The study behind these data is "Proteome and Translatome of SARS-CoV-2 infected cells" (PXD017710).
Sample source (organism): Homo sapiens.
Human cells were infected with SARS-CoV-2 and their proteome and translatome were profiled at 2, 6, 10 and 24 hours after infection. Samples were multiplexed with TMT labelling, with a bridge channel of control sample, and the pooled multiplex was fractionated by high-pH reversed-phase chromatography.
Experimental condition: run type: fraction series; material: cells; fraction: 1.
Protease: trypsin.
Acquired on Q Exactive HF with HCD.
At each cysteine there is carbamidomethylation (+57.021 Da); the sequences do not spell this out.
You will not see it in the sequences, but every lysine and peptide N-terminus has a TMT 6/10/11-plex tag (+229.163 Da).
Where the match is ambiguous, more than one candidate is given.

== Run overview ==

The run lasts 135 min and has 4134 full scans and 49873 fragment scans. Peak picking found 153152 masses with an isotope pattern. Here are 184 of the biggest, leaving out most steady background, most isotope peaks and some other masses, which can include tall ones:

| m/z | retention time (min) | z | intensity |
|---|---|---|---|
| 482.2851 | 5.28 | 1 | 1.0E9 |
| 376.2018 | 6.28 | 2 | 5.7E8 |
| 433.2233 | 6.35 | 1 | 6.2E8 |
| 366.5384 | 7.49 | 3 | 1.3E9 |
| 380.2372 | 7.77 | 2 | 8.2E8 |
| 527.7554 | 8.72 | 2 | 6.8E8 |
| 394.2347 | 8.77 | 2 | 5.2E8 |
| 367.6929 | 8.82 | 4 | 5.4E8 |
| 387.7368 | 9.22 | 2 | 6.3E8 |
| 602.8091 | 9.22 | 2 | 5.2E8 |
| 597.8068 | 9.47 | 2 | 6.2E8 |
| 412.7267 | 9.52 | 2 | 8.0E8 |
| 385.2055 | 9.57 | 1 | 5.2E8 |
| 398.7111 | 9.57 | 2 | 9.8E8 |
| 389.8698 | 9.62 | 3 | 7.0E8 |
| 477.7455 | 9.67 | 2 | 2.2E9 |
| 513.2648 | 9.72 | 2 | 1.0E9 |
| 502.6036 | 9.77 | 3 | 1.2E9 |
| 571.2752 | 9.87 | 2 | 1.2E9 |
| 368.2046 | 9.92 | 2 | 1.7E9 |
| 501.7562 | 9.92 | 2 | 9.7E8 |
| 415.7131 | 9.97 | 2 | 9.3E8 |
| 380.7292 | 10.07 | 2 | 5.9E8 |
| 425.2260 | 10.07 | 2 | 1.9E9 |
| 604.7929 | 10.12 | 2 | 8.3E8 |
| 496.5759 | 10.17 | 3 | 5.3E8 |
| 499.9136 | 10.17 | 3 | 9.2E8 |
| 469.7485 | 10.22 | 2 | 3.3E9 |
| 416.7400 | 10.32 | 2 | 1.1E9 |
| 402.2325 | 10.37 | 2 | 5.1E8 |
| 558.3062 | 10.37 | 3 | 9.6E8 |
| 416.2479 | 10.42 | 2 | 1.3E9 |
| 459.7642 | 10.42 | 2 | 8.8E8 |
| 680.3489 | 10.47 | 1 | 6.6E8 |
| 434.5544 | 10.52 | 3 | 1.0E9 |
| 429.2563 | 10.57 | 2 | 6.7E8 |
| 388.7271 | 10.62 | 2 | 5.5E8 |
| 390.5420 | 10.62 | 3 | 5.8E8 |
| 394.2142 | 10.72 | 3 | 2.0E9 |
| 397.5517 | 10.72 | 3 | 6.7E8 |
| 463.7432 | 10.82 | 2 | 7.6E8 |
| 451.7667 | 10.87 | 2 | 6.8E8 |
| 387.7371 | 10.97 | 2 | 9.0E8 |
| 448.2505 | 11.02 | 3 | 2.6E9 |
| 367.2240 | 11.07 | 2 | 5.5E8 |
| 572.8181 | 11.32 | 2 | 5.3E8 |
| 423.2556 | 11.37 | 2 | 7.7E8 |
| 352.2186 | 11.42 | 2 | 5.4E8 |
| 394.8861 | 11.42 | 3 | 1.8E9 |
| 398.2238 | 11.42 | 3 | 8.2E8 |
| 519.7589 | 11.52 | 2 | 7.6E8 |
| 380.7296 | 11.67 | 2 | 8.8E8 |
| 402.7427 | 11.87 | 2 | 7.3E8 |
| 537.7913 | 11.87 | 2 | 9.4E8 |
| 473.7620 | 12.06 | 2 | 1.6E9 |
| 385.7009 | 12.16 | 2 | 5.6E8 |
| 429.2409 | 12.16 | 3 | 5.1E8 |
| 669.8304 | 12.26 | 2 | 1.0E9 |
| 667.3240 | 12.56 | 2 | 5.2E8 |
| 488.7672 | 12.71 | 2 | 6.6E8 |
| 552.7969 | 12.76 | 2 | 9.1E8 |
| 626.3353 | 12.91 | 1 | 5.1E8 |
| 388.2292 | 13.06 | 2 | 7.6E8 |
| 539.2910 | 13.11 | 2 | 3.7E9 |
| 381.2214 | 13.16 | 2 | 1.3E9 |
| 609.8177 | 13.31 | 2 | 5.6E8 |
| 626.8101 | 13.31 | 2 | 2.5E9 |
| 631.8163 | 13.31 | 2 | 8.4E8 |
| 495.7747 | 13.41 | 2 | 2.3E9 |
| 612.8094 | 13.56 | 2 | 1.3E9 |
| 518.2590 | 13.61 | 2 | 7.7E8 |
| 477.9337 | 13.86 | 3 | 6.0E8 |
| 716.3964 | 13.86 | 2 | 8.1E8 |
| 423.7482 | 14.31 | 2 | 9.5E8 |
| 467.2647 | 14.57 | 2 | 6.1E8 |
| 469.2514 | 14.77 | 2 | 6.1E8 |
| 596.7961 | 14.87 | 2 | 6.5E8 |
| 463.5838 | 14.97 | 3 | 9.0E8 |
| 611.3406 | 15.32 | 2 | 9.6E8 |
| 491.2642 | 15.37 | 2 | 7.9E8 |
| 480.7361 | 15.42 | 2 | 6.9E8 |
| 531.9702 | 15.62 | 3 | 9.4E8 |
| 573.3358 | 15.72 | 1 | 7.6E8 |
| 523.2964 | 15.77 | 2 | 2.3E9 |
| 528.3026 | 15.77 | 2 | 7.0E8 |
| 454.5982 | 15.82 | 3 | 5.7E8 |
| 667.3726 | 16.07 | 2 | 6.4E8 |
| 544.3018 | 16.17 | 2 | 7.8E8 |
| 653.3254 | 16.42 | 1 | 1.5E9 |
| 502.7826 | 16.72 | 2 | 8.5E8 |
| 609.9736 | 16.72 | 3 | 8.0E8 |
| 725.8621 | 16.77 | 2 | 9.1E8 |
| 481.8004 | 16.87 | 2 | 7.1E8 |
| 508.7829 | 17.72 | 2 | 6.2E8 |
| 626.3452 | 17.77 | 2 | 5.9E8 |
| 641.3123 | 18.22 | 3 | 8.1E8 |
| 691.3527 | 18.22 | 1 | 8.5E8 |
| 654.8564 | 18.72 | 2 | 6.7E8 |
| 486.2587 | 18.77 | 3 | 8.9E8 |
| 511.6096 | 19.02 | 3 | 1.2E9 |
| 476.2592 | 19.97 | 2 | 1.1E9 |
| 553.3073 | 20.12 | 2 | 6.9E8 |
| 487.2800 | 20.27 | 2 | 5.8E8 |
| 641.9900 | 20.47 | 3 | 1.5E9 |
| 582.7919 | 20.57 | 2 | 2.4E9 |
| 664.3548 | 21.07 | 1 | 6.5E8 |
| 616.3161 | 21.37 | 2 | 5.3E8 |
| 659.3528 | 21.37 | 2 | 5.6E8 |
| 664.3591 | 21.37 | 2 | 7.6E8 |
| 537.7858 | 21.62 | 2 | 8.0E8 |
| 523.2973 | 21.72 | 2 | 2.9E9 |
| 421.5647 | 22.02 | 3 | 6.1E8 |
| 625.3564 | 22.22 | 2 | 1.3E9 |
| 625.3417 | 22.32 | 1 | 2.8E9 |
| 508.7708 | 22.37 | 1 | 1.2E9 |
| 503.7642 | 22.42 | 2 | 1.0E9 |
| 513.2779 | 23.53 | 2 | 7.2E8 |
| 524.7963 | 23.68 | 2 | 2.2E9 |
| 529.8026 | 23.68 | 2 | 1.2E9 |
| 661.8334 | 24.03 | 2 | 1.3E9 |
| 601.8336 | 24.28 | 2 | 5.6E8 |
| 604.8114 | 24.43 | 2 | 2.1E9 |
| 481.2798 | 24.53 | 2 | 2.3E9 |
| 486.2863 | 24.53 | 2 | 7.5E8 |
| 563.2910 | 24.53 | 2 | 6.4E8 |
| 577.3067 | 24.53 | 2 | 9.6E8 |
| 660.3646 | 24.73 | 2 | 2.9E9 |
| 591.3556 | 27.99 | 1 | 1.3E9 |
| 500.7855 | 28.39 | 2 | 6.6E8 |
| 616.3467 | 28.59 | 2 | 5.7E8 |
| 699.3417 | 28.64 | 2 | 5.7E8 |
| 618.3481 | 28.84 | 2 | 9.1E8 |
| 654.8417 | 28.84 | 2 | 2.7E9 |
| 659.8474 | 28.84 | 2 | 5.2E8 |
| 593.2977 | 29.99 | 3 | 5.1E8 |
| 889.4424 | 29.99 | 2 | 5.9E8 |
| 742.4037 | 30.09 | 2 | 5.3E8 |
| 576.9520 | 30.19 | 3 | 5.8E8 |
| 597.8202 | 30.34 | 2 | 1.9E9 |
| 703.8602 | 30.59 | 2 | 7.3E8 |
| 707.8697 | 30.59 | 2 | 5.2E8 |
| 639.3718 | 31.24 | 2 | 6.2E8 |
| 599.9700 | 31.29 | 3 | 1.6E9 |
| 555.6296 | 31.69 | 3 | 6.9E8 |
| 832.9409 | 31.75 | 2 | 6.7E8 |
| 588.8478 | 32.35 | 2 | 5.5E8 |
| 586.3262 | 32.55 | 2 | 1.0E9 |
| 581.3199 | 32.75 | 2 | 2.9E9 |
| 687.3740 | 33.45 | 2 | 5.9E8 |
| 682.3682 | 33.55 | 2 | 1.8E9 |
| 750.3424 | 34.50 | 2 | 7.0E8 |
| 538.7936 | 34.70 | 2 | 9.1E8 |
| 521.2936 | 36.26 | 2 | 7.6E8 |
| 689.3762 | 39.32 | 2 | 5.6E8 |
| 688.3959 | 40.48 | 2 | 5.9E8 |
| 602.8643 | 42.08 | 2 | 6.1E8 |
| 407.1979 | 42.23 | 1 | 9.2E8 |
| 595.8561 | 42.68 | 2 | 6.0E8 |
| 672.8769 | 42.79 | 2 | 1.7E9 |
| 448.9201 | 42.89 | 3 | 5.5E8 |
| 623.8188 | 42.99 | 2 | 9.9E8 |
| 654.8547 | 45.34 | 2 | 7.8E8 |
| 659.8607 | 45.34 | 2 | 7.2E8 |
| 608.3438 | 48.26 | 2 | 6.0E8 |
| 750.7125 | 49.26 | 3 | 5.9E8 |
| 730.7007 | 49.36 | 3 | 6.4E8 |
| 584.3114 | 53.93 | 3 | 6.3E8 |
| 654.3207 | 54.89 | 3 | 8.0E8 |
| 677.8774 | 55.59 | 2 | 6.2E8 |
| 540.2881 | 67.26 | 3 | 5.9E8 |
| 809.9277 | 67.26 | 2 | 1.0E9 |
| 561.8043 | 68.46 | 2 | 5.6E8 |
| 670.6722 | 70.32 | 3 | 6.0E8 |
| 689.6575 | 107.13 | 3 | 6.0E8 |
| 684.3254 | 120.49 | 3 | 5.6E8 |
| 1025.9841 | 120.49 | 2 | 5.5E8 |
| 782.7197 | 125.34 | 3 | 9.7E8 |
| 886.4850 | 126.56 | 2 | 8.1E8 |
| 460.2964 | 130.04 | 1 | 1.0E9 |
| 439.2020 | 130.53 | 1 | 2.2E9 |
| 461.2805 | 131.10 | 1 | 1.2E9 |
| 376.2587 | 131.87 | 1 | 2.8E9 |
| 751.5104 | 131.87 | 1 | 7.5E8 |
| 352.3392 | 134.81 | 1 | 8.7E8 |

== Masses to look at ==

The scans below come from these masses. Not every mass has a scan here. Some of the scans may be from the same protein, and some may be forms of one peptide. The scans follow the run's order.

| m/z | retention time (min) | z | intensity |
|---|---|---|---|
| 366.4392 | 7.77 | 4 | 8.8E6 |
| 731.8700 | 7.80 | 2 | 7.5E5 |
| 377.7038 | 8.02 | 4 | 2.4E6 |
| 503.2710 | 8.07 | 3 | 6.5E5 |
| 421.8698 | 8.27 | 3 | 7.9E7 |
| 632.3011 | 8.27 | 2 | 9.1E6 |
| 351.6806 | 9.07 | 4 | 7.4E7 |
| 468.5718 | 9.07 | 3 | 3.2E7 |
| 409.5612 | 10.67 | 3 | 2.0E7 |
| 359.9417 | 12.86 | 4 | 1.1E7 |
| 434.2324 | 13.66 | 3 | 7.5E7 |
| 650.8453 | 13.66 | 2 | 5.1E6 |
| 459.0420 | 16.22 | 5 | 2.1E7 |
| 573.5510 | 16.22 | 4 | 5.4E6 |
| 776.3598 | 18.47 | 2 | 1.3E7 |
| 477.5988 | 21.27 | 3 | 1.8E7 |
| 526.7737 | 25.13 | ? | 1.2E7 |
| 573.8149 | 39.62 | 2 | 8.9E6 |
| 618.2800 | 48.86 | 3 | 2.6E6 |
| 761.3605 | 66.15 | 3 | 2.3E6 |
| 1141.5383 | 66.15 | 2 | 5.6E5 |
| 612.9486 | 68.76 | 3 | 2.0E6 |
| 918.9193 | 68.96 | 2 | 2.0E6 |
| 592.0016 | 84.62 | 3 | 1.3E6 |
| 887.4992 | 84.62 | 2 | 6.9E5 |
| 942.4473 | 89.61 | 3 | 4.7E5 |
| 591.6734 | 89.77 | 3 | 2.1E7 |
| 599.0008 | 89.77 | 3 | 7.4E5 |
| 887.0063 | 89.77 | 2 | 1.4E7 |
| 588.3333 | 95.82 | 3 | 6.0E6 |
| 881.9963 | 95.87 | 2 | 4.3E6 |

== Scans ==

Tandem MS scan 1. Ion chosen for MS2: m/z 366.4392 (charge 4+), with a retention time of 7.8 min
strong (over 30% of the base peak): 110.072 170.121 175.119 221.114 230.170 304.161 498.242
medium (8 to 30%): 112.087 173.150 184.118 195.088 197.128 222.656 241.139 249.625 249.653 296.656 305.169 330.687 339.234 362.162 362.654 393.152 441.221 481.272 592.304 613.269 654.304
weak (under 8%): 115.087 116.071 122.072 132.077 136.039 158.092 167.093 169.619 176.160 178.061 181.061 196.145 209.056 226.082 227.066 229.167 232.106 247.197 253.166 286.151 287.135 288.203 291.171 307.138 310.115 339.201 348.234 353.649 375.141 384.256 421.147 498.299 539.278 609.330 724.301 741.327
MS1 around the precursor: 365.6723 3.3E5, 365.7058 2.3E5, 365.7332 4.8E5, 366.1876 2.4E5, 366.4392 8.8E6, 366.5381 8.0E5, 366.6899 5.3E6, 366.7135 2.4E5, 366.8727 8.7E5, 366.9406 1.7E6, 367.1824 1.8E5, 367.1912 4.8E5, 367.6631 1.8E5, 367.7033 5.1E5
Marked peaks:
y1 +R: 175.119
y2 +E: 304.161
y3 +H: 441.221
y3 2+: 221.114
y4 +G: 498.242
y4 2+: 249.625
y5 +D: 613.269
y5 2+: 307.138
y6 +Q: 741.327
b1 2+ +H: 184.118
b2 +N: 481.272
b2 2+: 241.139
b3 +Q: 609.330
b3 2+: 305.169
y1-NH3: 158.092
y2-H2O: 286.151
y2-NH3: 287.135
y6-NH3: 724.301
y6-H2O 2+: 362.162
y6-NH3 2+: 362.654
b3-NH3: 592.304
b3-NH3 2+: 296.656
a1: 339.234
GH-CO internal: 167.093
GH internal: 195.088
DGH internal: 310.115
imm H: 110.072
imm R-NH3: 112.087
intact tag: 230.170
Candidates:
1. HNQLQDGHER (confidence 0.99)
Source protein: SWI/SNF-related matrix-associated actin-dependent regulator of chromatin subfamily D member 2 (SMARCD2, Q92925)

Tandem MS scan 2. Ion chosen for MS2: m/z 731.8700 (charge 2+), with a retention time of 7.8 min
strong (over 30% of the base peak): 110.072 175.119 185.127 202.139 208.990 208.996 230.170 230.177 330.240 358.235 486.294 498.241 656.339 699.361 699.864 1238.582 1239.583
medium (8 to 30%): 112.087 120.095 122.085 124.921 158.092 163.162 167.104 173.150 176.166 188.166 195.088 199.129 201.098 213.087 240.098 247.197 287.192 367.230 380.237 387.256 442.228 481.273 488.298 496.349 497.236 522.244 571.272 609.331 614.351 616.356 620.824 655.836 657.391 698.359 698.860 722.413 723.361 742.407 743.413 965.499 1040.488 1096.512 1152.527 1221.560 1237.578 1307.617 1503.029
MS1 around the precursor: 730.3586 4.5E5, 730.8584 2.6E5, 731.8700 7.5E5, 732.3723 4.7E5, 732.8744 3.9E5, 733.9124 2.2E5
The same neutral mass as scan 1, in a different charge state and at about the same time. The peaks in common include that scan's b2, b3, y1 and y4.
Marked peaks:
y1 +R: 175.119
y4 +GHE: 498.241
y9: 1096.512
b1 +H: 367.230
b2 +N: 481.273
b3 +Q: 609.331
b4 +L: 722.413
b6 +QD: 965.499
y1-NH3: 158.092
precursor-NH3 2+: 723.361
imm H: 110.072
imm R-NH3: 112.087
intact tag: 230.170
Candidates:
1. HNQLQDGHER (confidence 0.98)
Source protein: SWI/SNF-related matrix-associated actin-dependent regulator of chromatin subfamily D member 2 (SMARCD2, Q92925)

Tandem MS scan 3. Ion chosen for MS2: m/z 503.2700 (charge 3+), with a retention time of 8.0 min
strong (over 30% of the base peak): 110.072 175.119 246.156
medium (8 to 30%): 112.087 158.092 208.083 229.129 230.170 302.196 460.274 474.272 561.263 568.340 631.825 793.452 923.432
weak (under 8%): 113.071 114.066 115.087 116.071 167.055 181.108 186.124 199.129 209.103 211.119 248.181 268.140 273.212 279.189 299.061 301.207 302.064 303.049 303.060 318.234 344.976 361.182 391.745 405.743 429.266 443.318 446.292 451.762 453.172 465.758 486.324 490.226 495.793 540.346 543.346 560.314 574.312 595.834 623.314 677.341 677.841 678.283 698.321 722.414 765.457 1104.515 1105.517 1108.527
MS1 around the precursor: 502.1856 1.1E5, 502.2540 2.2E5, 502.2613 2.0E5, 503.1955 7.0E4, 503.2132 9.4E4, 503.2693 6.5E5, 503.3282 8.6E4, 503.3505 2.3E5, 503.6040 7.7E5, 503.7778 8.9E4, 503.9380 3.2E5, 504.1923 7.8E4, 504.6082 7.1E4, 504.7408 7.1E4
Marked peaks:
y1 +R: 175.119
y2 +A: 246.156
y3 +D: 361.182
y4 +E: 490.226
y5 +A: 561.263
y6 +H: 698.321
y9 +PGA: 923.432
b1 +A: 301.207
b2 +Q: 429.266
b6 2+: 405.743
b7 2+ +H: 474.272
b9 2+ +AE: 574.312
b10 2+ +D: 631.825
y1-NH3: 158.092
y2-NH3: 229.129
b3-NH3: 568.340
b5-NH3: 722.414
b6-NH3: 793.452
b7-NH3 2+: 465.758
b10-NH3 2+: 623.314
a1: 273.212
AH-CO internal: 181.108
AH internal: 209.103
HAED internal: 453.172
imm H: 110.072
imm R-NH3: 112.087
intact tag: 230.170
Candidates:
1. AQRPGAHAEDAR (confidence 0.99)
Source protein: Tyrosine-protein phosphatase non-receptor type 18 (PTPN18, Q99952)

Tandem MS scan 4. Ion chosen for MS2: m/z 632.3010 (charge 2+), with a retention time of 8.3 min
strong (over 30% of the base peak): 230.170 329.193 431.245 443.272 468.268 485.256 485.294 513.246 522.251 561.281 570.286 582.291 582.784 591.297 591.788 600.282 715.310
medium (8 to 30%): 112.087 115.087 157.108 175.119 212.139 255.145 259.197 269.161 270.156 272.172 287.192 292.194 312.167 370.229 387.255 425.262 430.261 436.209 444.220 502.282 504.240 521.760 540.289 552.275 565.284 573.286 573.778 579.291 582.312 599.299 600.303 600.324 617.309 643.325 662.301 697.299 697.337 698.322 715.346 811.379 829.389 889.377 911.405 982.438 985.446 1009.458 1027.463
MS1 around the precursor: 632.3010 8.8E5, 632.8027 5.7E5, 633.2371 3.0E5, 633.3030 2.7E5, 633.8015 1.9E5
Marked peaks:
y1 +R: 175.119
y2 +P: 272.172
y3 +G: 329.193
y4 +R: 485.294
y5 +D: 600.324
y6 +D: 715.346
b1 +G: 287.192
y1-H2O: 157.108
y2-NH3: 255.145
y3-NH3: 312.167
y4-NH3: 468.268
y5-H2O: 582.312
y6-H2O: 697.337
y6-NH3: 698.322
b2-CH4SO: 370.229
b3-CH4SO: 485.256
b4-CH4SO: 600.282
b5-CH4SO: 715.310
a1: 259.197
precursor-CH4SO 2+: 600.303
imm R-NH3: 112.087
intact tag: 230.170
Candidates:
1. GM(+15.99)DDDRGPR (confidence 0.99)
Source protein: Eukaryotic translation initiation factor 3 subunit A (EIF3A, Q14152)

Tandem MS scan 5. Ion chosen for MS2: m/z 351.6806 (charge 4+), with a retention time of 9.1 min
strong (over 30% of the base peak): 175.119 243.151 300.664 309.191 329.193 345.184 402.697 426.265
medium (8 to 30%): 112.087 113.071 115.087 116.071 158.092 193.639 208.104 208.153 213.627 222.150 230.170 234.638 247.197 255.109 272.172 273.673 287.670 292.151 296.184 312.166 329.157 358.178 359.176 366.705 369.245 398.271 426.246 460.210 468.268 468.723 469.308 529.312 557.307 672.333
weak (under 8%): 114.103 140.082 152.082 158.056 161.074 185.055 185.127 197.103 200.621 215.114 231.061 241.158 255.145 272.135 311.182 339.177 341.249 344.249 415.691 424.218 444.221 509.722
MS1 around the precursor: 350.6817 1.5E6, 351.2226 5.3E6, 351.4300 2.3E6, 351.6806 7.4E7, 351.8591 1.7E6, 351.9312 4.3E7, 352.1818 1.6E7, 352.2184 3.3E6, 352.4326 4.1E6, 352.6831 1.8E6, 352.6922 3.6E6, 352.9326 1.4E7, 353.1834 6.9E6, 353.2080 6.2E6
Compared with scan 4, the neutral mass is about 140.11 Da heavier. Recurring here: scan 4's y1, y2 and y3.
Marked peaks:
y1 +R: 175.119
y2 +P: 272.172
y3 +G: 329.193
y4 2+ +R: 243.151
y5 2+ +D: 300.664
y6 2+ +D: 358.178
y7 2+ +D: 415.691
y9 2+ +GM: 509.722
b1 2+ +R: 193.639
b2 2+ +G: 222.150
b3 2+ +M: 287.670
b4 2+ +D: 345.184
b5 2+ +D: 402.697
b6 2+ +D: 460.210
b7 3+ +R: 359.176
y1-NH3: 158.092
y2-NH3: 255.145
y3-H2O: 311.182
y3-NH3: 312.166
y4-NH3: 468.268
y4-NH3 2+: 234.638
y5-NH3 2+: 292.151
b2-NH3: 426.265
b3-NH3: 557.307
b4-NH3: 672.333
DD internal: 231.061
DR internal: 272.135
DRG internal: 329.157
imm R-NH3: 112.087
intact tag: 230.170
Candidates:
1. RGMDDDRGPR (confidence 0.99)
Source protein: Eukaryotic translation initiation factor 3 subunit A (EIF3A, Q14152)

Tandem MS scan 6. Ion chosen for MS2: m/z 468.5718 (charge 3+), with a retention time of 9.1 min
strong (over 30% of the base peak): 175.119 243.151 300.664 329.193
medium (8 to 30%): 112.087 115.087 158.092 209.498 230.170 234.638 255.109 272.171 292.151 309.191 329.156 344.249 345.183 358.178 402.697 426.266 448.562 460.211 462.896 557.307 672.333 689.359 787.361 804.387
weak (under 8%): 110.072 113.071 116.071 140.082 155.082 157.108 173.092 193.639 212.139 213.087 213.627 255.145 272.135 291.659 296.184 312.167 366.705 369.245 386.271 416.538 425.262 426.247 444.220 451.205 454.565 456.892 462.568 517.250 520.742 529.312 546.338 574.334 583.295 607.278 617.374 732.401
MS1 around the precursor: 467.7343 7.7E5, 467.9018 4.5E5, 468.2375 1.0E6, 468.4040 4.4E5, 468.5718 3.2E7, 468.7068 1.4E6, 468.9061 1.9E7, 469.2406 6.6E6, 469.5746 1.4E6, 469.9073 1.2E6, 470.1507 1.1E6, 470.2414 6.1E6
The same neutral mass as scan 5, at another charge and at about the same time. Recurring here: that scan's b5 2+, b6 2+, y1, y2, y3, y4 2+, y5 2+ and y6 2+.
Marked peaks:
y1 +R: 175.119
y2 +P: 272.171
y3 +G: 329.193
y4 2+ +R: 243.151
y5 2+ +D: 300.664
y6 2+ +D: 358.178
b1 +R: 386.271
b1 2+: 193.639
b3 +GM: 574.334
b4 +D: 689.359
b4 2+: 345.183
b5 +D: 804.387
b5 2+: 402.697
b6 2+ +D: 460.211
y1-H2O: 157.108
y1-NH3: 158.092
y2-NH3: 255.145
y3-NH3: 312.167
y4-NH3 2+: 234.638
y5-NH3: 583.295
y5-H2O 2+: 291.659
y5-NH3 2+: 292.151
b2-NH3: 426.266
b3-NH3: 557.307
b4-NH3: 672.333
b5-NH3: 787.361
b6-H2O 2+: 451.205
a3: 546.338
precursor-H2O 3+: 462.568
precursor-NH3 3+: 462.896
GP internal: 155.082
DR internal: 272.135
DRG internal: 329.156
imm R-NH3: 112.087
intact tag: 230.170
Candidates:
1. RGMDDDRGPR (confidence 0.99)
Source protein: Eukaryotic translation initiation factor 3 subunit A (EIF3A, Q14152)

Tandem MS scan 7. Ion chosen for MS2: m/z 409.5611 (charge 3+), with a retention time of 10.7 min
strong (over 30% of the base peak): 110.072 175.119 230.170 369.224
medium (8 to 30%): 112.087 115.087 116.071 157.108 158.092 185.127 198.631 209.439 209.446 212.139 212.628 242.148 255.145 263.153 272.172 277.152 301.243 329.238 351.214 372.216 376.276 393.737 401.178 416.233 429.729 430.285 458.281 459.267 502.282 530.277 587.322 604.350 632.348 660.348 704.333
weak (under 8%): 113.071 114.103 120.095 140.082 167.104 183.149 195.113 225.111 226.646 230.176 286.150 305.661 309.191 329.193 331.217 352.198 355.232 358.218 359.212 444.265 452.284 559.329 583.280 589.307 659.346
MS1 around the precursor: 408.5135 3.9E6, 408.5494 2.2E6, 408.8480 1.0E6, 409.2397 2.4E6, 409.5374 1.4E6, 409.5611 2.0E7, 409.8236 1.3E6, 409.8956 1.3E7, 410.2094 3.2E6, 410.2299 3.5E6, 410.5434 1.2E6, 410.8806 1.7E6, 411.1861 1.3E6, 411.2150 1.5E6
Marked peaks:
y1 +R: 175.119
y2 +P: 272.172
y3 +P: 369.224
b1 +V: 329.238
b2 +E: 458.281
b3 +E: 587.322
b4 2+ +R: 372.216
b5 2+ +D: 429.729
y1-H2O: 157.108
y1-NH3: 158.092
y2-NH3: 255.145
y3-H2O: 351.214
y3-NH3: 352.198
a1: 301.243
a2: 430.285
a3: 559.329
ERD internal: 401.178
imm R-NH3: 112.087
intact tag: 230.170
Candidates:
1. VEERDPPR (confidence 0.99)
Source protein: Eukaryotic translation initiation factor 3 subunit A (EIF3A, Q14152)

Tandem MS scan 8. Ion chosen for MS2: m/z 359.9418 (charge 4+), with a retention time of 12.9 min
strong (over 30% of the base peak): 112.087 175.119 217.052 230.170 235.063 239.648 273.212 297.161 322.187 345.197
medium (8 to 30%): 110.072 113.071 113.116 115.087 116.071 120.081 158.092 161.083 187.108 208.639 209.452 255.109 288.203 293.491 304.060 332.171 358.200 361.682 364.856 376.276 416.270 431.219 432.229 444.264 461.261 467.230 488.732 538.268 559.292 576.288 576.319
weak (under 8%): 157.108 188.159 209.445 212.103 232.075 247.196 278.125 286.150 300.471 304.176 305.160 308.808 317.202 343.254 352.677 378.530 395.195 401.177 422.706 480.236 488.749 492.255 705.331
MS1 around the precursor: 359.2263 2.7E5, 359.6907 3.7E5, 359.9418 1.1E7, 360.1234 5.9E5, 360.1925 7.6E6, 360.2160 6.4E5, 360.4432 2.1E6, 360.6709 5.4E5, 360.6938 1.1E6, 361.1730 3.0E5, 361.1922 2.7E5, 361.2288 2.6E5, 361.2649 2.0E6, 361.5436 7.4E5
Marked peaks:
y1 +R: 175.119
y2 +F: 322.187
y3 2+ +R: 239.648
y4 2+ +D: 297.161
y5 2+ +E: 361.682
y6 3+ +R: 293.491
y8 3+ +VD: 364.856
b1 +D: 345.197
b2 +V: 444.264
b3 +D: 559.292
b4 2+ +R: 358.200
b6 2+ +ED: 480.236
y1-H2O: 157.108
y1-NH3: 158.092
y2-H2O: 304.176
y2-NH3: 305.160
y3-NH3: 461.261
y4-NH3: 576.288
y5-NH3: 705.331
y5-H2O 2+: 352.677
y6-NH3 2+: 431.219
y7-NH3 2+: 488.732
y8-NH3 2+: 538.268
a1: 317.202
a2: 416.270
RE internal: 286.150
DRE internal: 401.177
imm R-NH3: 112.087
imm F: 120.081
intact tag: 230.170
Candidates:
1. DVDREDRFR (confidence 0.99)
Source protein: Eukaryotic translation initiation factor 3 subunit A (EIF3A, Q14152)

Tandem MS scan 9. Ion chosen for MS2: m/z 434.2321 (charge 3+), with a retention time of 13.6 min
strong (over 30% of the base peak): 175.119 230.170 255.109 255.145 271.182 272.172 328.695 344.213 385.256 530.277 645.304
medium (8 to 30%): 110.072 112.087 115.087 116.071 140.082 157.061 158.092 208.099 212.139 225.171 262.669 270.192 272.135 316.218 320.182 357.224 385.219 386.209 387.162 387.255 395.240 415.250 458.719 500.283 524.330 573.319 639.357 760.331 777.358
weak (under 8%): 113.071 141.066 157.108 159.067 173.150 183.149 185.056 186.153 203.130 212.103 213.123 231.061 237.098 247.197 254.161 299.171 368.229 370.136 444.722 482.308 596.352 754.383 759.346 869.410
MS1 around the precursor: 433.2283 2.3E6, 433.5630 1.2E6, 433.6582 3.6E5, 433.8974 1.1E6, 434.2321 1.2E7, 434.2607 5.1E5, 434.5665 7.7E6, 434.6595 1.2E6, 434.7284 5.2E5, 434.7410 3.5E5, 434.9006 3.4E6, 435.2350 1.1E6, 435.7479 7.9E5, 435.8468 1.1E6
Marked peaks:
y1 +R: 175.119
y2 +P: 272.172
y3 +I: 385.256
y4 2+ +R: 271.182
y5 2+ +D: 328.695
y6 2+ +D: 386.209
b1 +N: 344.213
b2 +A: 415.250
b3 +D: 530.277
b4 +D: 645.304
b5 +D: 760.331
b6 2+ +R: 458.719
y1-H2O: 157.108
y1-NH3: 158.092
y2-H2O: 254.161
y2-NH3: 255.145
y3-NH3: 368.229
y4-NH3: 524.330
y4-NH3 2+: 262.669
y5-NH3: 639.357
y5-NH3 2+: 320.182
y6-NH3: 754.383
y7-NH3: 869.410
a1: 316.218
a2: 387.255
DD internal: 231.061
RI internal: 270.192
DR internal: 272.135
DRI internal: 385.219
DDR internal: 387.162
imm R-NH3: 112.087
intact tag: 230.170
Candidates:
1. NADDDRIPR (confidence 0.99)
Source protein: Eukaryotic translation initiation factor 3 subunit A (EIF3A, Q14152)

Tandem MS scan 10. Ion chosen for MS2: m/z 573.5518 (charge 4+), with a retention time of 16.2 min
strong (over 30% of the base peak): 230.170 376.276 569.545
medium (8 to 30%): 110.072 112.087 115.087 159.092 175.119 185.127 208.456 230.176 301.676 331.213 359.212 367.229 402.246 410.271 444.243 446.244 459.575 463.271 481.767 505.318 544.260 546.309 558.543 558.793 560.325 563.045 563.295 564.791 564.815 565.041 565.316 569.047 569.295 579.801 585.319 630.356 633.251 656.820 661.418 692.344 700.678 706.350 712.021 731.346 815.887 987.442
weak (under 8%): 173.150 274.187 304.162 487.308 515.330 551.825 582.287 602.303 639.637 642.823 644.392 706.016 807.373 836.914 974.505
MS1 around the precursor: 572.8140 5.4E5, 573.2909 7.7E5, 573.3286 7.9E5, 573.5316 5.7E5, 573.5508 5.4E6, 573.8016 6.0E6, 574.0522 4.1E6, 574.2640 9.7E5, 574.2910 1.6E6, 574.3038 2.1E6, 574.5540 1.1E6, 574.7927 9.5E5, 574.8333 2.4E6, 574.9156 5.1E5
Marked peaks:
y1 +K: 376.276
y2 +E: 505.318
y3 +R: 661.418
y3 2+: 331.213
y5 2+ +WD: 481.767
y8 3+ +ERE: 459.575
b1 +E: 359.212
b2 +S: 446.244
b3 2+ +R: 301.676
b11 2+: 815.887
b11 3+: 544.260
y2-H2O: 487.308
y3-NH3: 644.392
y11-NH3 2+: 836.914
b3-NH3: 585.319
b9-NH3 2+: 656.820
b11-NH3 2+: 807.373
precursor-H2O 4+: 569.047
precursor-NH3 4+: 569.295
imm R-NH3: 112.087
imm W: 159.092
intact tag: 230.170
precursor-NH3 4+ isotope: 569.545
Candidates:
1. ESRPSEEREWDREK (confidence 0.99)
Source protein: Eukaryotic translation initiation factor 3 subunit A (EIF3A, Q14152)

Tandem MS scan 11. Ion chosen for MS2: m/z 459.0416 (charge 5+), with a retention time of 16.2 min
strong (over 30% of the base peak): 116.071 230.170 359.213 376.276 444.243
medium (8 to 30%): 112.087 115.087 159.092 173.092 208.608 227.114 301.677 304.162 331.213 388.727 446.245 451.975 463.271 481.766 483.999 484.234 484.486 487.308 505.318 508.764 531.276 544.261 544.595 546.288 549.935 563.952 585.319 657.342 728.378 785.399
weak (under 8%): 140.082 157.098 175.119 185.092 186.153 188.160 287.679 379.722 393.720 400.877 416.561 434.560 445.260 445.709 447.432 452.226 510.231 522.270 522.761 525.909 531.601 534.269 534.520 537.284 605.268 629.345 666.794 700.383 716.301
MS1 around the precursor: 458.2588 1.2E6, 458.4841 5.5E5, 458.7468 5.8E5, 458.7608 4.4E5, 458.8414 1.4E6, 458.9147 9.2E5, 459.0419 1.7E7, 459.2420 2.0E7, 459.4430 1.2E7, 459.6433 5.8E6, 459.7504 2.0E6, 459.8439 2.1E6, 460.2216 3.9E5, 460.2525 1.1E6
Same neutral mass as scan 10, at another charge and at about the same time. Shared peaks include scan 10's b1, b2, b3 2+, b11 3+, y1, y2, y3 2+ and y5 2+.
Marked peaks:
y1 +K: 376.276
y2 +E: 505.318
y3 2+ +R: 331.213
y4 2+ +D: 388.727
y5 2+ +W: 481.766
y6 2+ +E: 546.288
y7 3+ +R: 416.561
y10 3+ +SEE: 531.601
y11 3+ +P: 563.952
b1 +E: 359.213
b2 +S: 446.245
b3 2+ +R: 301.677
b5 2+ +PS: 393.720
b7 2+ +EE: 522.761
b8 3+ +R: 400.877
b11 3+ +EWD: 544.261
y2-H2O: 487.308
y4-H2O 2+: 379.722
y6-H2O 2+: 537.284
b3-NH3: 585.319
imm R-NH3: 112.087
imm W: 159.092
intact tag: 230.170
b11 3+ isotope: 544.595
Candidates:
1. ESRPSEEREWDREK (confidence 0.99)
Source protein: Eukaryotic translation initiation factor 3 subunit A (EIF3A, Q14152)

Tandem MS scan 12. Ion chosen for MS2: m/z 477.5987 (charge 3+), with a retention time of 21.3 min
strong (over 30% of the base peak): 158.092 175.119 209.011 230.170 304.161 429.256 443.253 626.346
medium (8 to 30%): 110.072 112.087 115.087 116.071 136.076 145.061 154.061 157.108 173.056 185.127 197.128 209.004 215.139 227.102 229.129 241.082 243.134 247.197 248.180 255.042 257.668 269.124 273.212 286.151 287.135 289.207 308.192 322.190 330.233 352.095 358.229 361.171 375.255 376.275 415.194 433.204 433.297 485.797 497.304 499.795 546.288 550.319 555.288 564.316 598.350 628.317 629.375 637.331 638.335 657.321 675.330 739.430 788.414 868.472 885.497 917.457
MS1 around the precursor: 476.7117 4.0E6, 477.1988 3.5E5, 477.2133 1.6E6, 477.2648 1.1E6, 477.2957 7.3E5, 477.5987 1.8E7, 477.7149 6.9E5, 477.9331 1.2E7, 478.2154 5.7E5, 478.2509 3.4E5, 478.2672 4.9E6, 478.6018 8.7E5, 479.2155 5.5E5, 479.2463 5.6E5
Marked peaks:
y1 +R: 175.119
y2 +E: 304.161
y3 +E: 433.204
y4 +I: 546.288
y5 +E: 675.330
y6 +L: 788.414
y7 +E: 917.457
b1 +Q: 358.229
b2 2+ +R: 257.668
b3 2+ +E: 322.190
b5 +LE: 885.497
b5 2+: 443.253
b6 2+ +I: 499.795
b7 2+ +E: 564.316
y1-H2O: 157.108
y1-NH3: 158.092
y2-H2O: 286.151
y2-NH3: 287.135
y3-H2O: 415.194
y5-H2O: 657.321
b2-NH3: 497.304
b3-NH3: 626.346
b4-NH3: 739.430
b5-NH3: 868.472
a1: 330.233
EL-CO internal: 215.139
EL internal: 243.134
imm R-NH3: 112.087
intact tag: 230.170
Candidates:
1. QRELEIEER (confidence 0.99)
Source protein: Eukaryotic translation initiation factor 3 subunit A (EIF3A, Q14152)

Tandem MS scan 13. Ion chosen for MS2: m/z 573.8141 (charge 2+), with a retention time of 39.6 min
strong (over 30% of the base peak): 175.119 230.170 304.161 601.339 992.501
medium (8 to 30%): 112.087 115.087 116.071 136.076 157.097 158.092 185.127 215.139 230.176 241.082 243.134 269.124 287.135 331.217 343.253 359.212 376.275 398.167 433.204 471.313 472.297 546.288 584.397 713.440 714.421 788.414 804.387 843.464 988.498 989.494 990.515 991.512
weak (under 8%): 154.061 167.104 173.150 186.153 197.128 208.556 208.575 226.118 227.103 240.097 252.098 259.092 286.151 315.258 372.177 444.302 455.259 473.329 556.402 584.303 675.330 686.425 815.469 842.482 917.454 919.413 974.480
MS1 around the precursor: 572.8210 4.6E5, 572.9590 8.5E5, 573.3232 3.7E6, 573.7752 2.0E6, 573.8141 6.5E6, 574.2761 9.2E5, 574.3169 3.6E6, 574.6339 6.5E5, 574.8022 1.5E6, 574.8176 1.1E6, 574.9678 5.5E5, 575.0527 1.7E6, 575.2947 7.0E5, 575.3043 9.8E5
Relative to scan 12, the neutral mass is about 284.16 Da lighter. Recurring here: that scan's y1, y2, y3, y4, y5 and y6. Shifted by that mass: scan 12's b5 to 601.339 (b3 here).
Marked peaks:
y1 +R: 175.119
y2 +E: 304.161
y3 +E: 433.204
y4 +I: 546.288
y5 +E: 675.330
y6 +L: 788.414
b1 +E: 359.212
b2 +L: 472.297
b3 +E: 601.339
b4 +I: 714.421
b5 +E: 843.464
y1-NH3: 158.092
y2-H2O: 286.151
y2-NH3: 287.135
a1: 331.217
a2: 444.302
a4: 686.425
a5: 815.469
LE-CO internal: 215.139
EE-H2O internal: 241.082
LE internal: 243.134
EE internal: 259.092
EIE internal: 372.177
imm R-NH3: 112.087
intact tag: 230.170
Candidates:
1. ELEIEER (confidence 0.90)
Source protein: Eukaryotic translation initiation factor 3 subunit A (EIF3A, Q14152)

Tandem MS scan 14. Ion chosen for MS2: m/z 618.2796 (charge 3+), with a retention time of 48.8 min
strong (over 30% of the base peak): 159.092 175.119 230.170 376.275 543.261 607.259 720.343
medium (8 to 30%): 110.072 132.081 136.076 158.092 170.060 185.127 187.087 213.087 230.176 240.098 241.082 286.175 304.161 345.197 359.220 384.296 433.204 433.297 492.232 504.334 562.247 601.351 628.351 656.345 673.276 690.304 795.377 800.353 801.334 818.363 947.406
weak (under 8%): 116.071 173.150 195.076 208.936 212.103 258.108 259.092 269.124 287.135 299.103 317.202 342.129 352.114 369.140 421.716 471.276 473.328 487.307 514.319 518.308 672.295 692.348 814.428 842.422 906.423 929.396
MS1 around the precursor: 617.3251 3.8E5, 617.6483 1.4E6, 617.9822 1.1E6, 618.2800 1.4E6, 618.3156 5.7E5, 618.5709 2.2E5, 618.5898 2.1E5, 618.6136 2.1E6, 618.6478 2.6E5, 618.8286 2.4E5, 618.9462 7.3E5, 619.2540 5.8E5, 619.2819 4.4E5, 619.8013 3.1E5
Marked peaks:
y1 +R: 175.119
y2 +E: 304.161
y3 +E: 433.204
y4 +E: 562.247
y5 +Q: 690.304
y6 +Q: 818.363
y7 +E: 947.406
b1 +D: 345.197
b2 +M(+15.99): 492.232
b3 +D: 607.259
b4 +L: 720.343
b5 +W: 906.423
y1-NH3: 158.092
y2-NH3: 287.135
y5-H2O: 672.295
y5-NH3: 673.276
y6-H2O: 800.353
y6-NH3: 801.334
y7-H2O: 929.396
b3-CH4SO: 543.261
b4-CH4SO: 656.345
b5-CH4SO: 842.422
a1: 317.202
a4: 692.348
EQ-H2O internal: 240.098
EE-H2O internal: 241.082
EQ internal: 258.108
EE internal: 259.092
imm W: 159.092
intact tag: 230.170
Candidates:
1. DM(+15.99)DLWEQQEEER (confidence 0.99)
Source protein: Eukaryotic translation initiation factor 3 subunit A (EIF3A, Q14152)

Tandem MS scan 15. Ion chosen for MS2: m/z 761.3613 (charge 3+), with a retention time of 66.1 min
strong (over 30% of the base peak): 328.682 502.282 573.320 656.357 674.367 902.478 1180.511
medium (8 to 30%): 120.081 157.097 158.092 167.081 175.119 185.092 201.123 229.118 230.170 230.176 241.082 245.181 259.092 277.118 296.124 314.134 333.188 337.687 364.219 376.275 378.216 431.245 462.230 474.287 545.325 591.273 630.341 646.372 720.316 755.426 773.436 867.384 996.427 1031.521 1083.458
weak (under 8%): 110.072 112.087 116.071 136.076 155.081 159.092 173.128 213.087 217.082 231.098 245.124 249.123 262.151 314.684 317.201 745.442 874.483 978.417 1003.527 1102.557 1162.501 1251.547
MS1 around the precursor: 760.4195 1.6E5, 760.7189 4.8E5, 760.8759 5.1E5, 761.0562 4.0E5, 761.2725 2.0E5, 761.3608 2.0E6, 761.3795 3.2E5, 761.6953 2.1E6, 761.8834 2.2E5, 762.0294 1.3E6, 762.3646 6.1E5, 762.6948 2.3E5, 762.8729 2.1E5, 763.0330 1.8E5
Marked peaks:
y1 +R: 175.119
y2 +S: 262.151
y3 +A: 333.188
y4 +E: 462.230
y5 +E: 591.273
y6 +E: 720.316
y7 +F: 867.384
y8 +E: 996.427
y9 +S: 1083.458
y10 +P: 1180.511
y11 +A: 1251.547
b1 +S: 317.201
b3 +GG: 431.245
b4 +A: 502.282
b5 +A: 573.320
b6 +T: 674.367
b7 +V: 773.436
b8 +E: 902.478
b9 +E: 1031.521
b10 +A: 1102.557
y1-NH3: 158.092
y2-NH3: 245.124
y8-H2O: 978.417
y10-H2O: 1162.501
b6-H2O: 656.357
b7-H2O: 755.426
a4: 474.287
a5: 545.325
a6: 646.372
a7: 745.442
a8: 874.483
a9: 1003.527
PS-CO internal: 157.097
PS-H2O internal: 167.081
TV-CO internal: 173.128
PS internal: 185.092
TV internal: 201.123
SE internal: 217.082
VE internal: 229.118
EE-CO internal: 231.098
EE-H2O internal: 241.082
EF-CO internal: 249.123
EE internal: 259.092
EF internal: 277.118
PSE-H2O internal: 296.124
PSE internal: 314.134
imm R-NH3: 112.087
imm F: 120.081
intact tag: 230.170
Candidates:
1. SGGAATVEEAPSEFEEEASR (confidence 0.99)
Source protein: PDZ domain-containing protein GIPC3 (GIPC3, Q8TF64)

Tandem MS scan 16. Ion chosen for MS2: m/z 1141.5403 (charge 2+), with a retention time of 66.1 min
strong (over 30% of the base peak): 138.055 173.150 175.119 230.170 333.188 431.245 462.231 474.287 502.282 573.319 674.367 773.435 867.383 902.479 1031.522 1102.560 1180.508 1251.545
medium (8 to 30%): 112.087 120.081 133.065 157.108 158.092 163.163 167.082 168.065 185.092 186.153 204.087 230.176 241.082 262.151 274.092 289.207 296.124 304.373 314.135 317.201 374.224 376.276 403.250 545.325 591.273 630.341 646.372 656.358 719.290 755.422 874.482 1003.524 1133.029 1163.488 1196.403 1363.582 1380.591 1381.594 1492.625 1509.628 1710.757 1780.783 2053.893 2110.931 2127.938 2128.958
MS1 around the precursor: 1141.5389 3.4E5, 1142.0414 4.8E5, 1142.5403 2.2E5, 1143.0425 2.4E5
The same neutral mass as scan 15, in a different charge state and at about the same time. Recurring here: that scan's y1, y2, y3, y4, y5, y7, y10 and y11.
Marked peaks:
y1 +R: 175.119
y2 +S: 262.151
y3 +A: 333.188
y4 +E: 462.231
y5 +E: 591.273
y7 +FE: 867.383
y10 +PSE: 1180.508
y11 +A: 1251.545
y12 +E: 1380.591
y13 +E: 1509.628
y16 +ATV: 1780.783
b1 +S: 317.201
b2 +G: 374.224
b3 +G: 431.245
b4 +A: 502.282
b5 +A: 573.319
b6 +T: 674.367
b7 +V: 773.435
b8 +E: 902.479
b9 +E: 1031.522
b10 +A: 1102.560
y1-H2O: 157.108
y1-NH3: 158.092
y10-NH3: 1163.488
b6-H2O: 656.358
b7-H2O: 755.422
a1: 289.207
a3: 403.250
a4: 474.287
a5: 545.325
a6: 646.372
a8: 874.482
a9: 1003.524
precursor-NH3 2+: 1133.029
PS-H2O internal: 167.082
PS internal: 185.092
PSE-H2O internal: 296.124
PSE internal: 314.135
PSEFEE internal: 719.290
imm R-NH3: 112.087
imm F: 120.081
intact tag: 230.170
y12 isotope: 1381.594
Candidates:
1. SGGAATVEEAPSEFEEEASR (confidence 0.99)
Source protein: PDZ domain-containing protein GIPC3 (GIPC3, Q8TF64)

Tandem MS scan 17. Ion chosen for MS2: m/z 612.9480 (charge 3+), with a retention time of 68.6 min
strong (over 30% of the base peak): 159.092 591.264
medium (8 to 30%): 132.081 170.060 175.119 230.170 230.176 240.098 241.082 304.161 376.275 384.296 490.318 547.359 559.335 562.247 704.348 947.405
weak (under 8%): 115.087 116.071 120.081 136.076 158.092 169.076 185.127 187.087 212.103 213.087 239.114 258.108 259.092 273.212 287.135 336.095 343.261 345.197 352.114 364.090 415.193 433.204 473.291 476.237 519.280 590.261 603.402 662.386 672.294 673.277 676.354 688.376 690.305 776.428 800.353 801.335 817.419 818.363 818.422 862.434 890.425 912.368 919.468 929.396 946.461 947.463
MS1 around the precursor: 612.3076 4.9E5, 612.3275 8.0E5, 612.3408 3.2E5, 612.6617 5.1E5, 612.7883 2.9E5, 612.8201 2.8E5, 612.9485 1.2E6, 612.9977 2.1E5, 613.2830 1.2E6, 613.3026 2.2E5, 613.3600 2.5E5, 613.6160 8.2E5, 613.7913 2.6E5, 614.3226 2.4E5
Relative to scan 14, this peptide measures about 15.99 Da lighter. The peaks in common include scan 14's b1, y1, y2, y3, y4, y5, y6 and y7. Moved by the same mass: that scan's b2 to 476.237, b3 to 591.264, b4 to 704.348, b5 to 890.425.
Marked peaks:
y1 +R: 175.119
y2 +E: 304.161
y3 +E: 433.204
y4 +E: 562.247
y5 +Q: 690.305
y6 +Q: 818.363
y7 +E: 947.405
b1 +D: 345.197
b2 +M: 476.237
b3 +D: 591.264
b4 +L: 704.348
b5 +W: 890.425
y1-NH3: 158.092
y2-NH3: 287.135
y3-H2O: 415.193
y5-H2O: 672.294
y5-NH3: 673.277
y6-H2O: 800.353
y6-NH3: 801.335
y7-H2O: 929.396
a4: 676.354
a5: 862.434
EQ-H2O internal: 240.098
EE-H2O internal: 241.082
EQ internal: 258.108
EE internal: 259.092
imm W: 159.092
intact tag: 230.170
Candidates:
1. DMDLWEQQEEER (confidence 0.99)
Source protein: Eukaryotic translation initiation factor 3 subunit A (EIF3A, Q14152)

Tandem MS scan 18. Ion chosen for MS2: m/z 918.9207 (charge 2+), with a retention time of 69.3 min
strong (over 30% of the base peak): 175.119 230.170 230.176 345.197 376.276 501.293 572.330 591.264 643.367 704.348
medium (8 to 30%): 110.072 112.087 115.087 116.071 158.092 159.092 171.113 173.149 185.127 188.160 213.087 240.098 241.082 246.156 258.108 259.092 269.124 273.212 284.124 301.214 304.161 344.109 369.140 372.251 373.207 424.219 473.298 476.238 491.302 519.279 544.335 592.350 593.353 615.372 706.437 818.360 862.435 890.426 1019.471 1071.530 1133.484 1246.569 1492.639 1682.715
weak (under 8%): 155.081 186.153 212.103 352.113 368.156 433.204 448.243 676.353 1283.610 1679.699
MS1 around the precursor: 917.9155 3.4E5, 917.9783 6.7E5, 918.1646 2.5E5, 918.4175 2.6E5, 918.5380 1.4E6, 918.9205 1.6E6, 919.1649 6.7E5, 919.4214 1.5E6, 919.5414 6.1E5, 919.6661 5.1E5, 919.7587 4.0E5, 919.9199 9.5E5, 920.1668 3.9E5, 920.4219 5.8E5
The same neutral mass as scan 17, in a different charge state. Shared peaks include scan 17's b2, b3, b4, b5, y1, y2, y3 and y6.
Marked peaks:
y1 +R: 175.119
y2 +E: 304.161
y3 +E: 433.204
y6 +QQE: 818.360
y8 +WE: 1133.484
y9 +L: 1246.569
y11 +MD: 1492.639
b1 +D: 345.197
b2 +M: 476.238
b3 +D: 591.264
b4 +L: 704.348
b5 +W: 890.426
b6 +E: 1019.471
y1-NH3: 158.092
a2: 448.243
a4: 676.353
a5: 862.435
imm R-NH3: 112.087
imm W: 159.092
intact tag: 230.170
Candidates:
1. DMDLWEQQEEER (confidence 0.99)
Source protein: Eukaryotic translation initiation factor 3 subunit A (EIF3A, Q14152)

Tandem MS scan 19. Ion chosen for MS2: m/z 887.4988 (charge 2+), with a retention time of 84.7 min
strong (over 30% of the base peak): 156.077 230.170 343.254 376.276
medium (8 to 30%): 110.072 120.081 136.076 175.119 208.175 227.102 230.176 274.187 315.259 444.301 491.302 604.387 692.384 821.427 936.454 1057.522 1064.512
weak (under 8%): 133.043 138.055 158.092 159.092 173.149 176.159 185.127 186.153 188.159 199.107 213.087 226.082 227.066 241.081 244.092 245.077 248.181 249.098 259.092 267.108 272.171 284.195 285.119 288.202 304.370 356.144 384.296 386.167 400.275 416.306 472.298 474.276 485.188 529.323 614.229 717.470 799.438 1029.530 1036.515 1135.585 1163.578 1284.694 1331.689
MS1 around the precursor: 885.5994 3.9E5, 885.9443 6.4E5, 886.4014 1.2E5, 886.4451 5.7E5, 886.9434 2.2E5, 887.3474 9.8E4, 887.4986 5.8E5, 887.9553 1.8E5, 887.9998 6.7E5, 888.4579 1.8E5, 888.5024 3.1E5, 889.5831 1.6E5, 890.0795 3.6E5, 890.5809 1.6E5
Marked peaks:
y1 +K: 376.276
y2 +N(+0.98): 491.302
y3 +L: 604.387
y4 +I: 717.470
b1 +L: 343.254
b2 +T: 444.301
b5 +PEE: 799.438
b7 +EE: 1057.522
y2-NH3: 474.276
a1: 315.259
a2: 416.306
a7: 1029.530
PEE internal: 356.144
PEEE internal: 485.188
PEEEE internal: 614.229
intact tag: 230.170
Candidates:
1. LTPEEEEILN(+0.98)K (confidence 0.99)
Source protein: Small ribosomal subunit protein eS8 (RPS8, P62241)

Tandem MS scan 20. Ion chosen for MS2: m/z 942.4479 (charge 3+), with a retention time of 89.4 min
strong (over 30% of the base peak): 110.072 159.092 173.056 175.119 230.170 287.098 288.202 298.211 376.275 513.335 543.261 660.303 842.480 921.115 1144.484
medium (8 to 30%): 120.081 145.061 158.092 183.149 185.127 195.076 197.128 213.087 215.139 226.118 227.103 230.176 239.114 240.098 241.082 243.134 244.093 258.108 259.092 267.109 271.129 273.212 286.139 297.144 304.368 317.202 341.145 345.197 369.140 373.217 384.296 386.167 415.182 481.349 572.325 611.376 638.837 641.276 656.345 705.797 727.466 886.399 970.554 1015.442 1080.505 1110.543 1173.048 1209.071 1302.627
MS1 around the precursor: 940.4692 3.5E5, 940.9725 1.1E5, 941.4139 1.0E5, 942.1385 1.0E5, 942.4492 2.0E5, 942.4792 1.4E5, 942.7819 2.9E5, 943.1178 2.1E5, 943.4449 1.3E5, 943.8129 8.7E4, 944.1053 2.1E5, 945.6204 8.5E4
Marked peaks:
y1 +R: 175.119
y10 2+: 638.837
b1 +D: 345.197
y1-NH3: 158.092
b3-CH4SO: 543.261
b4-CH4SO: 656.345
a1: 317.202
precursor-CH4SO 3+: 921.115
imm W: 159.092
intact tag: 230.170
Candidates:
1. DM(+15.99)DLWEQQEEERITTMQLER (confidence 0.45)
2. DMDLWEQQEEERITTM(+15.99)QLER (confidence 0.15)
Positional isomers that this scan does not fully resolve.
Source protein: Eukaryotic translation initiation factor 3 subunit A (EIF3A, Q14152), if the peptide is right

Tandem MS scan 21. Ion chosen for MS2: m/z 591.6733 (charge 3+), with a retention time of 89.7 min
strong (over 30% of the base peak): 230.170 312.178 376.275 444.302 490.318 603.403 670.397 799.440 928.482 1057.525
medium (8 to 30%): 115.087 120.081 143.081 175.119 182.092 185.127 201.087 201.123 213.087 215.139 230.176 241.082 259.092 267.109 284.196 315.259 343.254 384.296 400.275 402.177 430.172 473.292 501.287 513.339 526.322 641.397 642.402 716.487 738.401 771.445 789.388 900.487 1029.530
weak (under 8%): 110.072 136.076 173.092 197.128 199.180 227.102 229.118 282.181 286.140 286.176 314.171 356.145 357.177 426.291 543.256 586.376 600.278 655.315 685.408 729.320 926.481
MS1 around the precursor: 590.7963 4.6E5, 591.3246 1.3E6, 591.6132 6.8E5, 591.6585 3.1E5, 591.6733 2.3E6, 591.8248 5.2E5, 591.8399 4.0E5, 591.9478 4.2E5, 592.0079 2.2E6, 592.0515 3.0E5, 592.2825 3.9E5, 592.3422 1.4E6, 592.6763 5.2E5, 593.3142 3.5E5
Against scan 19, the neutral mass is about 0.98 Da lighter. The peaks in common include that scan's b1, b2, b5, b7 and y1. Shifted by that mass: that scan's y2 to 490.318, y3 to 603.403, y4 to 716.487.
Marked peaks:
y1 +K: 376.275
y2 +N: 490.318
y3 +L: 603.403
y4 +I: 716.487
b1 +L: 343.254
b2 +T: 444.302
b4 +PE: 670.397
b5 +E: 799.440
b6 +E: 928.482
b7 +E: 1057.525
y2-NH3: 473.292
y3-NH3: 586.376
b2-H2O: 426.291
a1: 315.259
a4: 642.402
a5: 771.445
a6: 900.487
a7: 1029.530
PE internal: 227.102
EE-H2O internal: 241.082
EE internal: 259.092
PEE internal: 356.145
intact tag: 230.170
Candidates:
1. LTPEEEEILNK (confidence 0.99)
Source protein: Small ribosomal subunit protein eS8 (RPS8, P62241)

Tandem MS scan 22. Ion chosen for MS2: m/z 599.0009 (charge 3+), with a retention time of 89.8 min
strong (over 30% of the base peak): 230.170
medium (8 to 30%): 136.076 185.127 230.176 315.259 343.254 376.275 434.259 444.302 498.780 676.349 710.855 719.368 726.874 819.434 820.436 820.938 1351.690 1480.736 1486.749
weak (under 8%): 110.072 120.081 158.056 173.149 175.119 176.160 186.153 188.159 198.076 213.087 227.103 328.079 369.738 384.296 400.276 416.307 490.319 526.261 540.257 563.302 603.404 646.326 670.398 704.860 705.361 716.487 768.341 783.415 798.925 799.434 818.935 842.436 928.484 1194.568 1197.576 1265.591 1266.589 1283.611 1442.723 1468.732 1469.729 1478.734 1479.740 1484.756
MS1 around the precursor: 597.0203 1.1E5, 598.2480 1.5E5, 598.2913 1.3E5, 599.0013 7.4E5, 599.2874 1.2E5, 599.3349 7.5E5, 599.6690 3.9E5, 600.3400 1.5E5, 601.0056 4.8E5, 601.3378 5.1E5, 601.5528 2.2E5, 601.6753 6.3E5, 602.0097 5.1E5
Against scan 21, this peptide measures about 21.98 Da heavier. The peaks in common include that scan's b2, b4, b5, b6, y1, y2, y3 and y4.
Marked peaks:
y1 +K: 376.275
y2 +N: 490.319
y3 +L: 603.404
y4 +I: 716.487
y5 2+ +E(+21.98): 434.259
y6 2+ +E: 498.780
y7 2+ +E: 563.302
y9 +PE: 1351.690
y9 2+: 676.349
y10 2+ +T: 726.874
b1 +L: 343.254
b2 +T: 444.302
b4 +PE: 670.398
b5 +E: 799.434
b6 +E: 928.484
a1: 315.259
a2: 416.307
intact tag: 230.170
Candidates:
1. LTPEEEEILNK + a sodium ion in place of a proton (+21.982 Da) (site open) (confidence 0.90)
Source protein: Small ribosomal subunit protein eS8 (RPS8, P62241)

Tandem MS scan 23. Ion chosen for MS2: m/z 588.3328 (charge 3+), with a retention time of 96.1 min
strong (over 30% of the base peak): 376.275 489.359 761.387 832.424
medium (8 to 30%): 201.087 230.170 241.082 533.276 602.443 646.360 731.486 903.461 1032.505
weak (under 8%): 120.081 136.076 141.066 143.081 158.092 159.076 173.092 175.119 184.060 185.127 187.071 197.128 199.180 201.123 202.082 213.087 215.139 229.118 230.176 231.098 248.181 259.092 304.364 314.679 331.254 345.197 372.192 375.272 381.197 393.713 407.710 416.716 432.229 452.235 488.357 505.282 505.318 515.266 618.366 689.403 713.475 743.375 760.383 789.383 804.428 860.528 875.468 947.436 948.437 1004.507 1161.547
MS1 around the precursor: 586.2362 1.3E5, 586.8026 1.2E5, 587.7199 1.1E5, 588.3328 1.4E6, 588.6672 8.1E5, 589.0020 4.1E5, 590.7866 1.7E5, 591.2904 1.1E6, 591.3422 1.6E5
Marked peaks:
y1 +K: 376.275
y2 +I: 489.359
y3 +I: 602.443
y4 +E: 731.486
y5 +E: 860.528
b1 +D: 345.197
b2 +S: 432.229
b3 +T: 533.276
b4 +L: 646.360
b5 +D: 761.387
b6 +A: 832.424
b7 +A: 903.461
b8 +E: 1032.505
b9 +E: 1161.547
y4-H2O: 713.475
b3-H2O: 515.266
b5-H2O: 743.375
a3: 505.282
a4: 618.366
a6: 804.428
a7: 875.468
a8: 1004.507
AA internal: 143.081
DA-CO internal: 159.076
AE-CO internal: 173.092
DA internal: 187.071
TL-H2O internal: 197.128
AE internal: 201.087
LD-CO internal: 201.123
TL internal: 215.139
LD internal: 229.118
EE-CO internal: 231.098
EE-H2O internal: 241.082
EE internal: 259.092
intact tag: 230.170
Candidates:
1. DSTLDAAEEIIK (confidence 0.99)
Source protein: Kynurenine--oxoglutarate transaminase 3 (KYAT3, Q6YP21)

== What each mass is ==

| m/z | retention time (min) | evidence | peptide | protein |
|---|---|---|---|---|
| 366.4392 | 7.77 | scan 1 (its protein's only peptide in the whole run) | HNQLQDGHER | SMARCD2 (rests on one peptide) |
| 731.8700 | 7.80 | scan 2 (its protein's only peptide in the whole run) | HNQLQDGHER | SMARCD2 (rests on one peptide) |
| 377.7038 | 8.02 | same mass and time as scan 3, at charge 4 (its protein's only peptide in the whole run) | AQRPGAHAEDAR | PTPN18 (rests on one peptide) |
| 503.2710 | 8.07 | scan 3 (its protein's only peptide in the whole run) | AQRPGAHAEDAR | PTPN18 (rests on one peptide) |
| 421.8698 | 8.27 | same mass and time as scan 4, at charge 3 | GM(+15.99)DDDRGPR | EIF3A |
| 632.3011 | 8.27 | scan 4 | GM(+15.99)DDDRGPR | EIF3A |
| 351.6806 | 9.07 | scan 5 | RGMDDDRGPR | EIF3A |
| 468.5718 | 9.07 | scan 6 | RGMDDDRGPR | EIF3A |
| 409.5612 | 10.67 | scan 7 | VEERDPPR | EIF3A |
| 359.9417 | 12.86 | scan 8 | DVDREDRFR | EIF3A |
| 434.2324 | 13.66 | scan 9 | NADDDRIPR | EIF3A |
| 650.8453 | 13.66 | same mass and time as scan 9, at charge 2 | NADDDRIPR | EIF3A |
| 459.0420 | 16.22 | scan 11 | ESRPSEEREWDREK | EIF3A |
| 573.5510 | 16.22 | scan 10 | ESRPSEEREWDREK | EIF3A |
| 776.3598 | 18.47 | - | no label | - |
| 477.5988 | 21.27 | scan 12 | QRELEIEER | EIF3A |
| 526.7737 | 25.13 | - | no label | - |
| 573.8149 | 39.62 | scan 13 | ELEIEER | EIF3A |
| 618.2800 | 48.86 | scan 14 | DM(+15.99)DLWEQQEEER | EIF3A |
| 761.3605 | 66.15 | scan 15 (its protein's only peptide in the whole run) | SGGAATVEEAPSEFEEEASR | GIPC3 (rests on one peptide) |
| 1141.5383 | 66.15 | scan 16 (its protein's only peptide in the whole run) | SGGAATVEEAPSEFEEEASR | GIPC3 (rests on one peptide) |
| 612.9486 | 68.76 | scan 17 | DMDLWEQQEEER | EIF3A |
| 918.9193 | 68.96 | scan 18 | DMDLWEQQEEER | EIF3A |
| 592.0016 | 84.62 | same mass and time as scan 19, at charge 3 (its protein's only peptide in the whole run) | LTPEEEEILN(+0.98)K | RPS8 (rests on one peptide) |
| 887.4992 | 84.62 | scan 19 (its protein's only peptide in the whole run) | LTPEEEEILN(+0.98)K | RPS8 (rests on one peptide) |
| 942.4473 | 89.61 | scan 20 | DM(+15.99)DLWEQQEEERITTMQLER (only a guess) | EIF3A, if the peptide is right |
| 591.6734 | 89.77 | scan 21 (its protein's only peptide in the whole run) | LTPEEEEILNK | RPS8 (rests on one peptide) |
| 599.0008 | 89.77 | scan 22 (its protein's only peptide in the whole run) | LTPEEEEILNK, carrying a sodium ion in place of a proton (+21.982 Da) at an undetermined site | RPS8 (rests on one peptide) |
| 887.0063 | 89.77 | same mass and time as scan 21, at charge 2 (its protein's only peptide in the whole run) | LTPEEEEILNK | RPS8 (rests on one peptide) |
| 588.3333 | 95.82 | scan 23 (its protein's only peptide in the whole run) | DSTLDAAEEIIK | KYAT3 (rests on one peptide) |
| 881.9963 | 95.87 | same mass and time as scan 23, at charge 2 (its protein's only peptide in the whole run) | DSTLDAAEEIIK | KYAT3 (rests on one peptide) |

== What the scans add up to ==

- Scans 4, 5, 6, 7, 8, 9, 10, 11, 12, 13, 14, 17 and 18: 9 peptides of Eukaryotic translation initiation factor 3 subunit A (EIF3A, Q14152). These scans cover residues 721-732, 860-868, 960-969, 1122-1130, 1194-1207, 1232-1240 and 1321-1328 of its 1382 residues. Scan 20 may belong here too.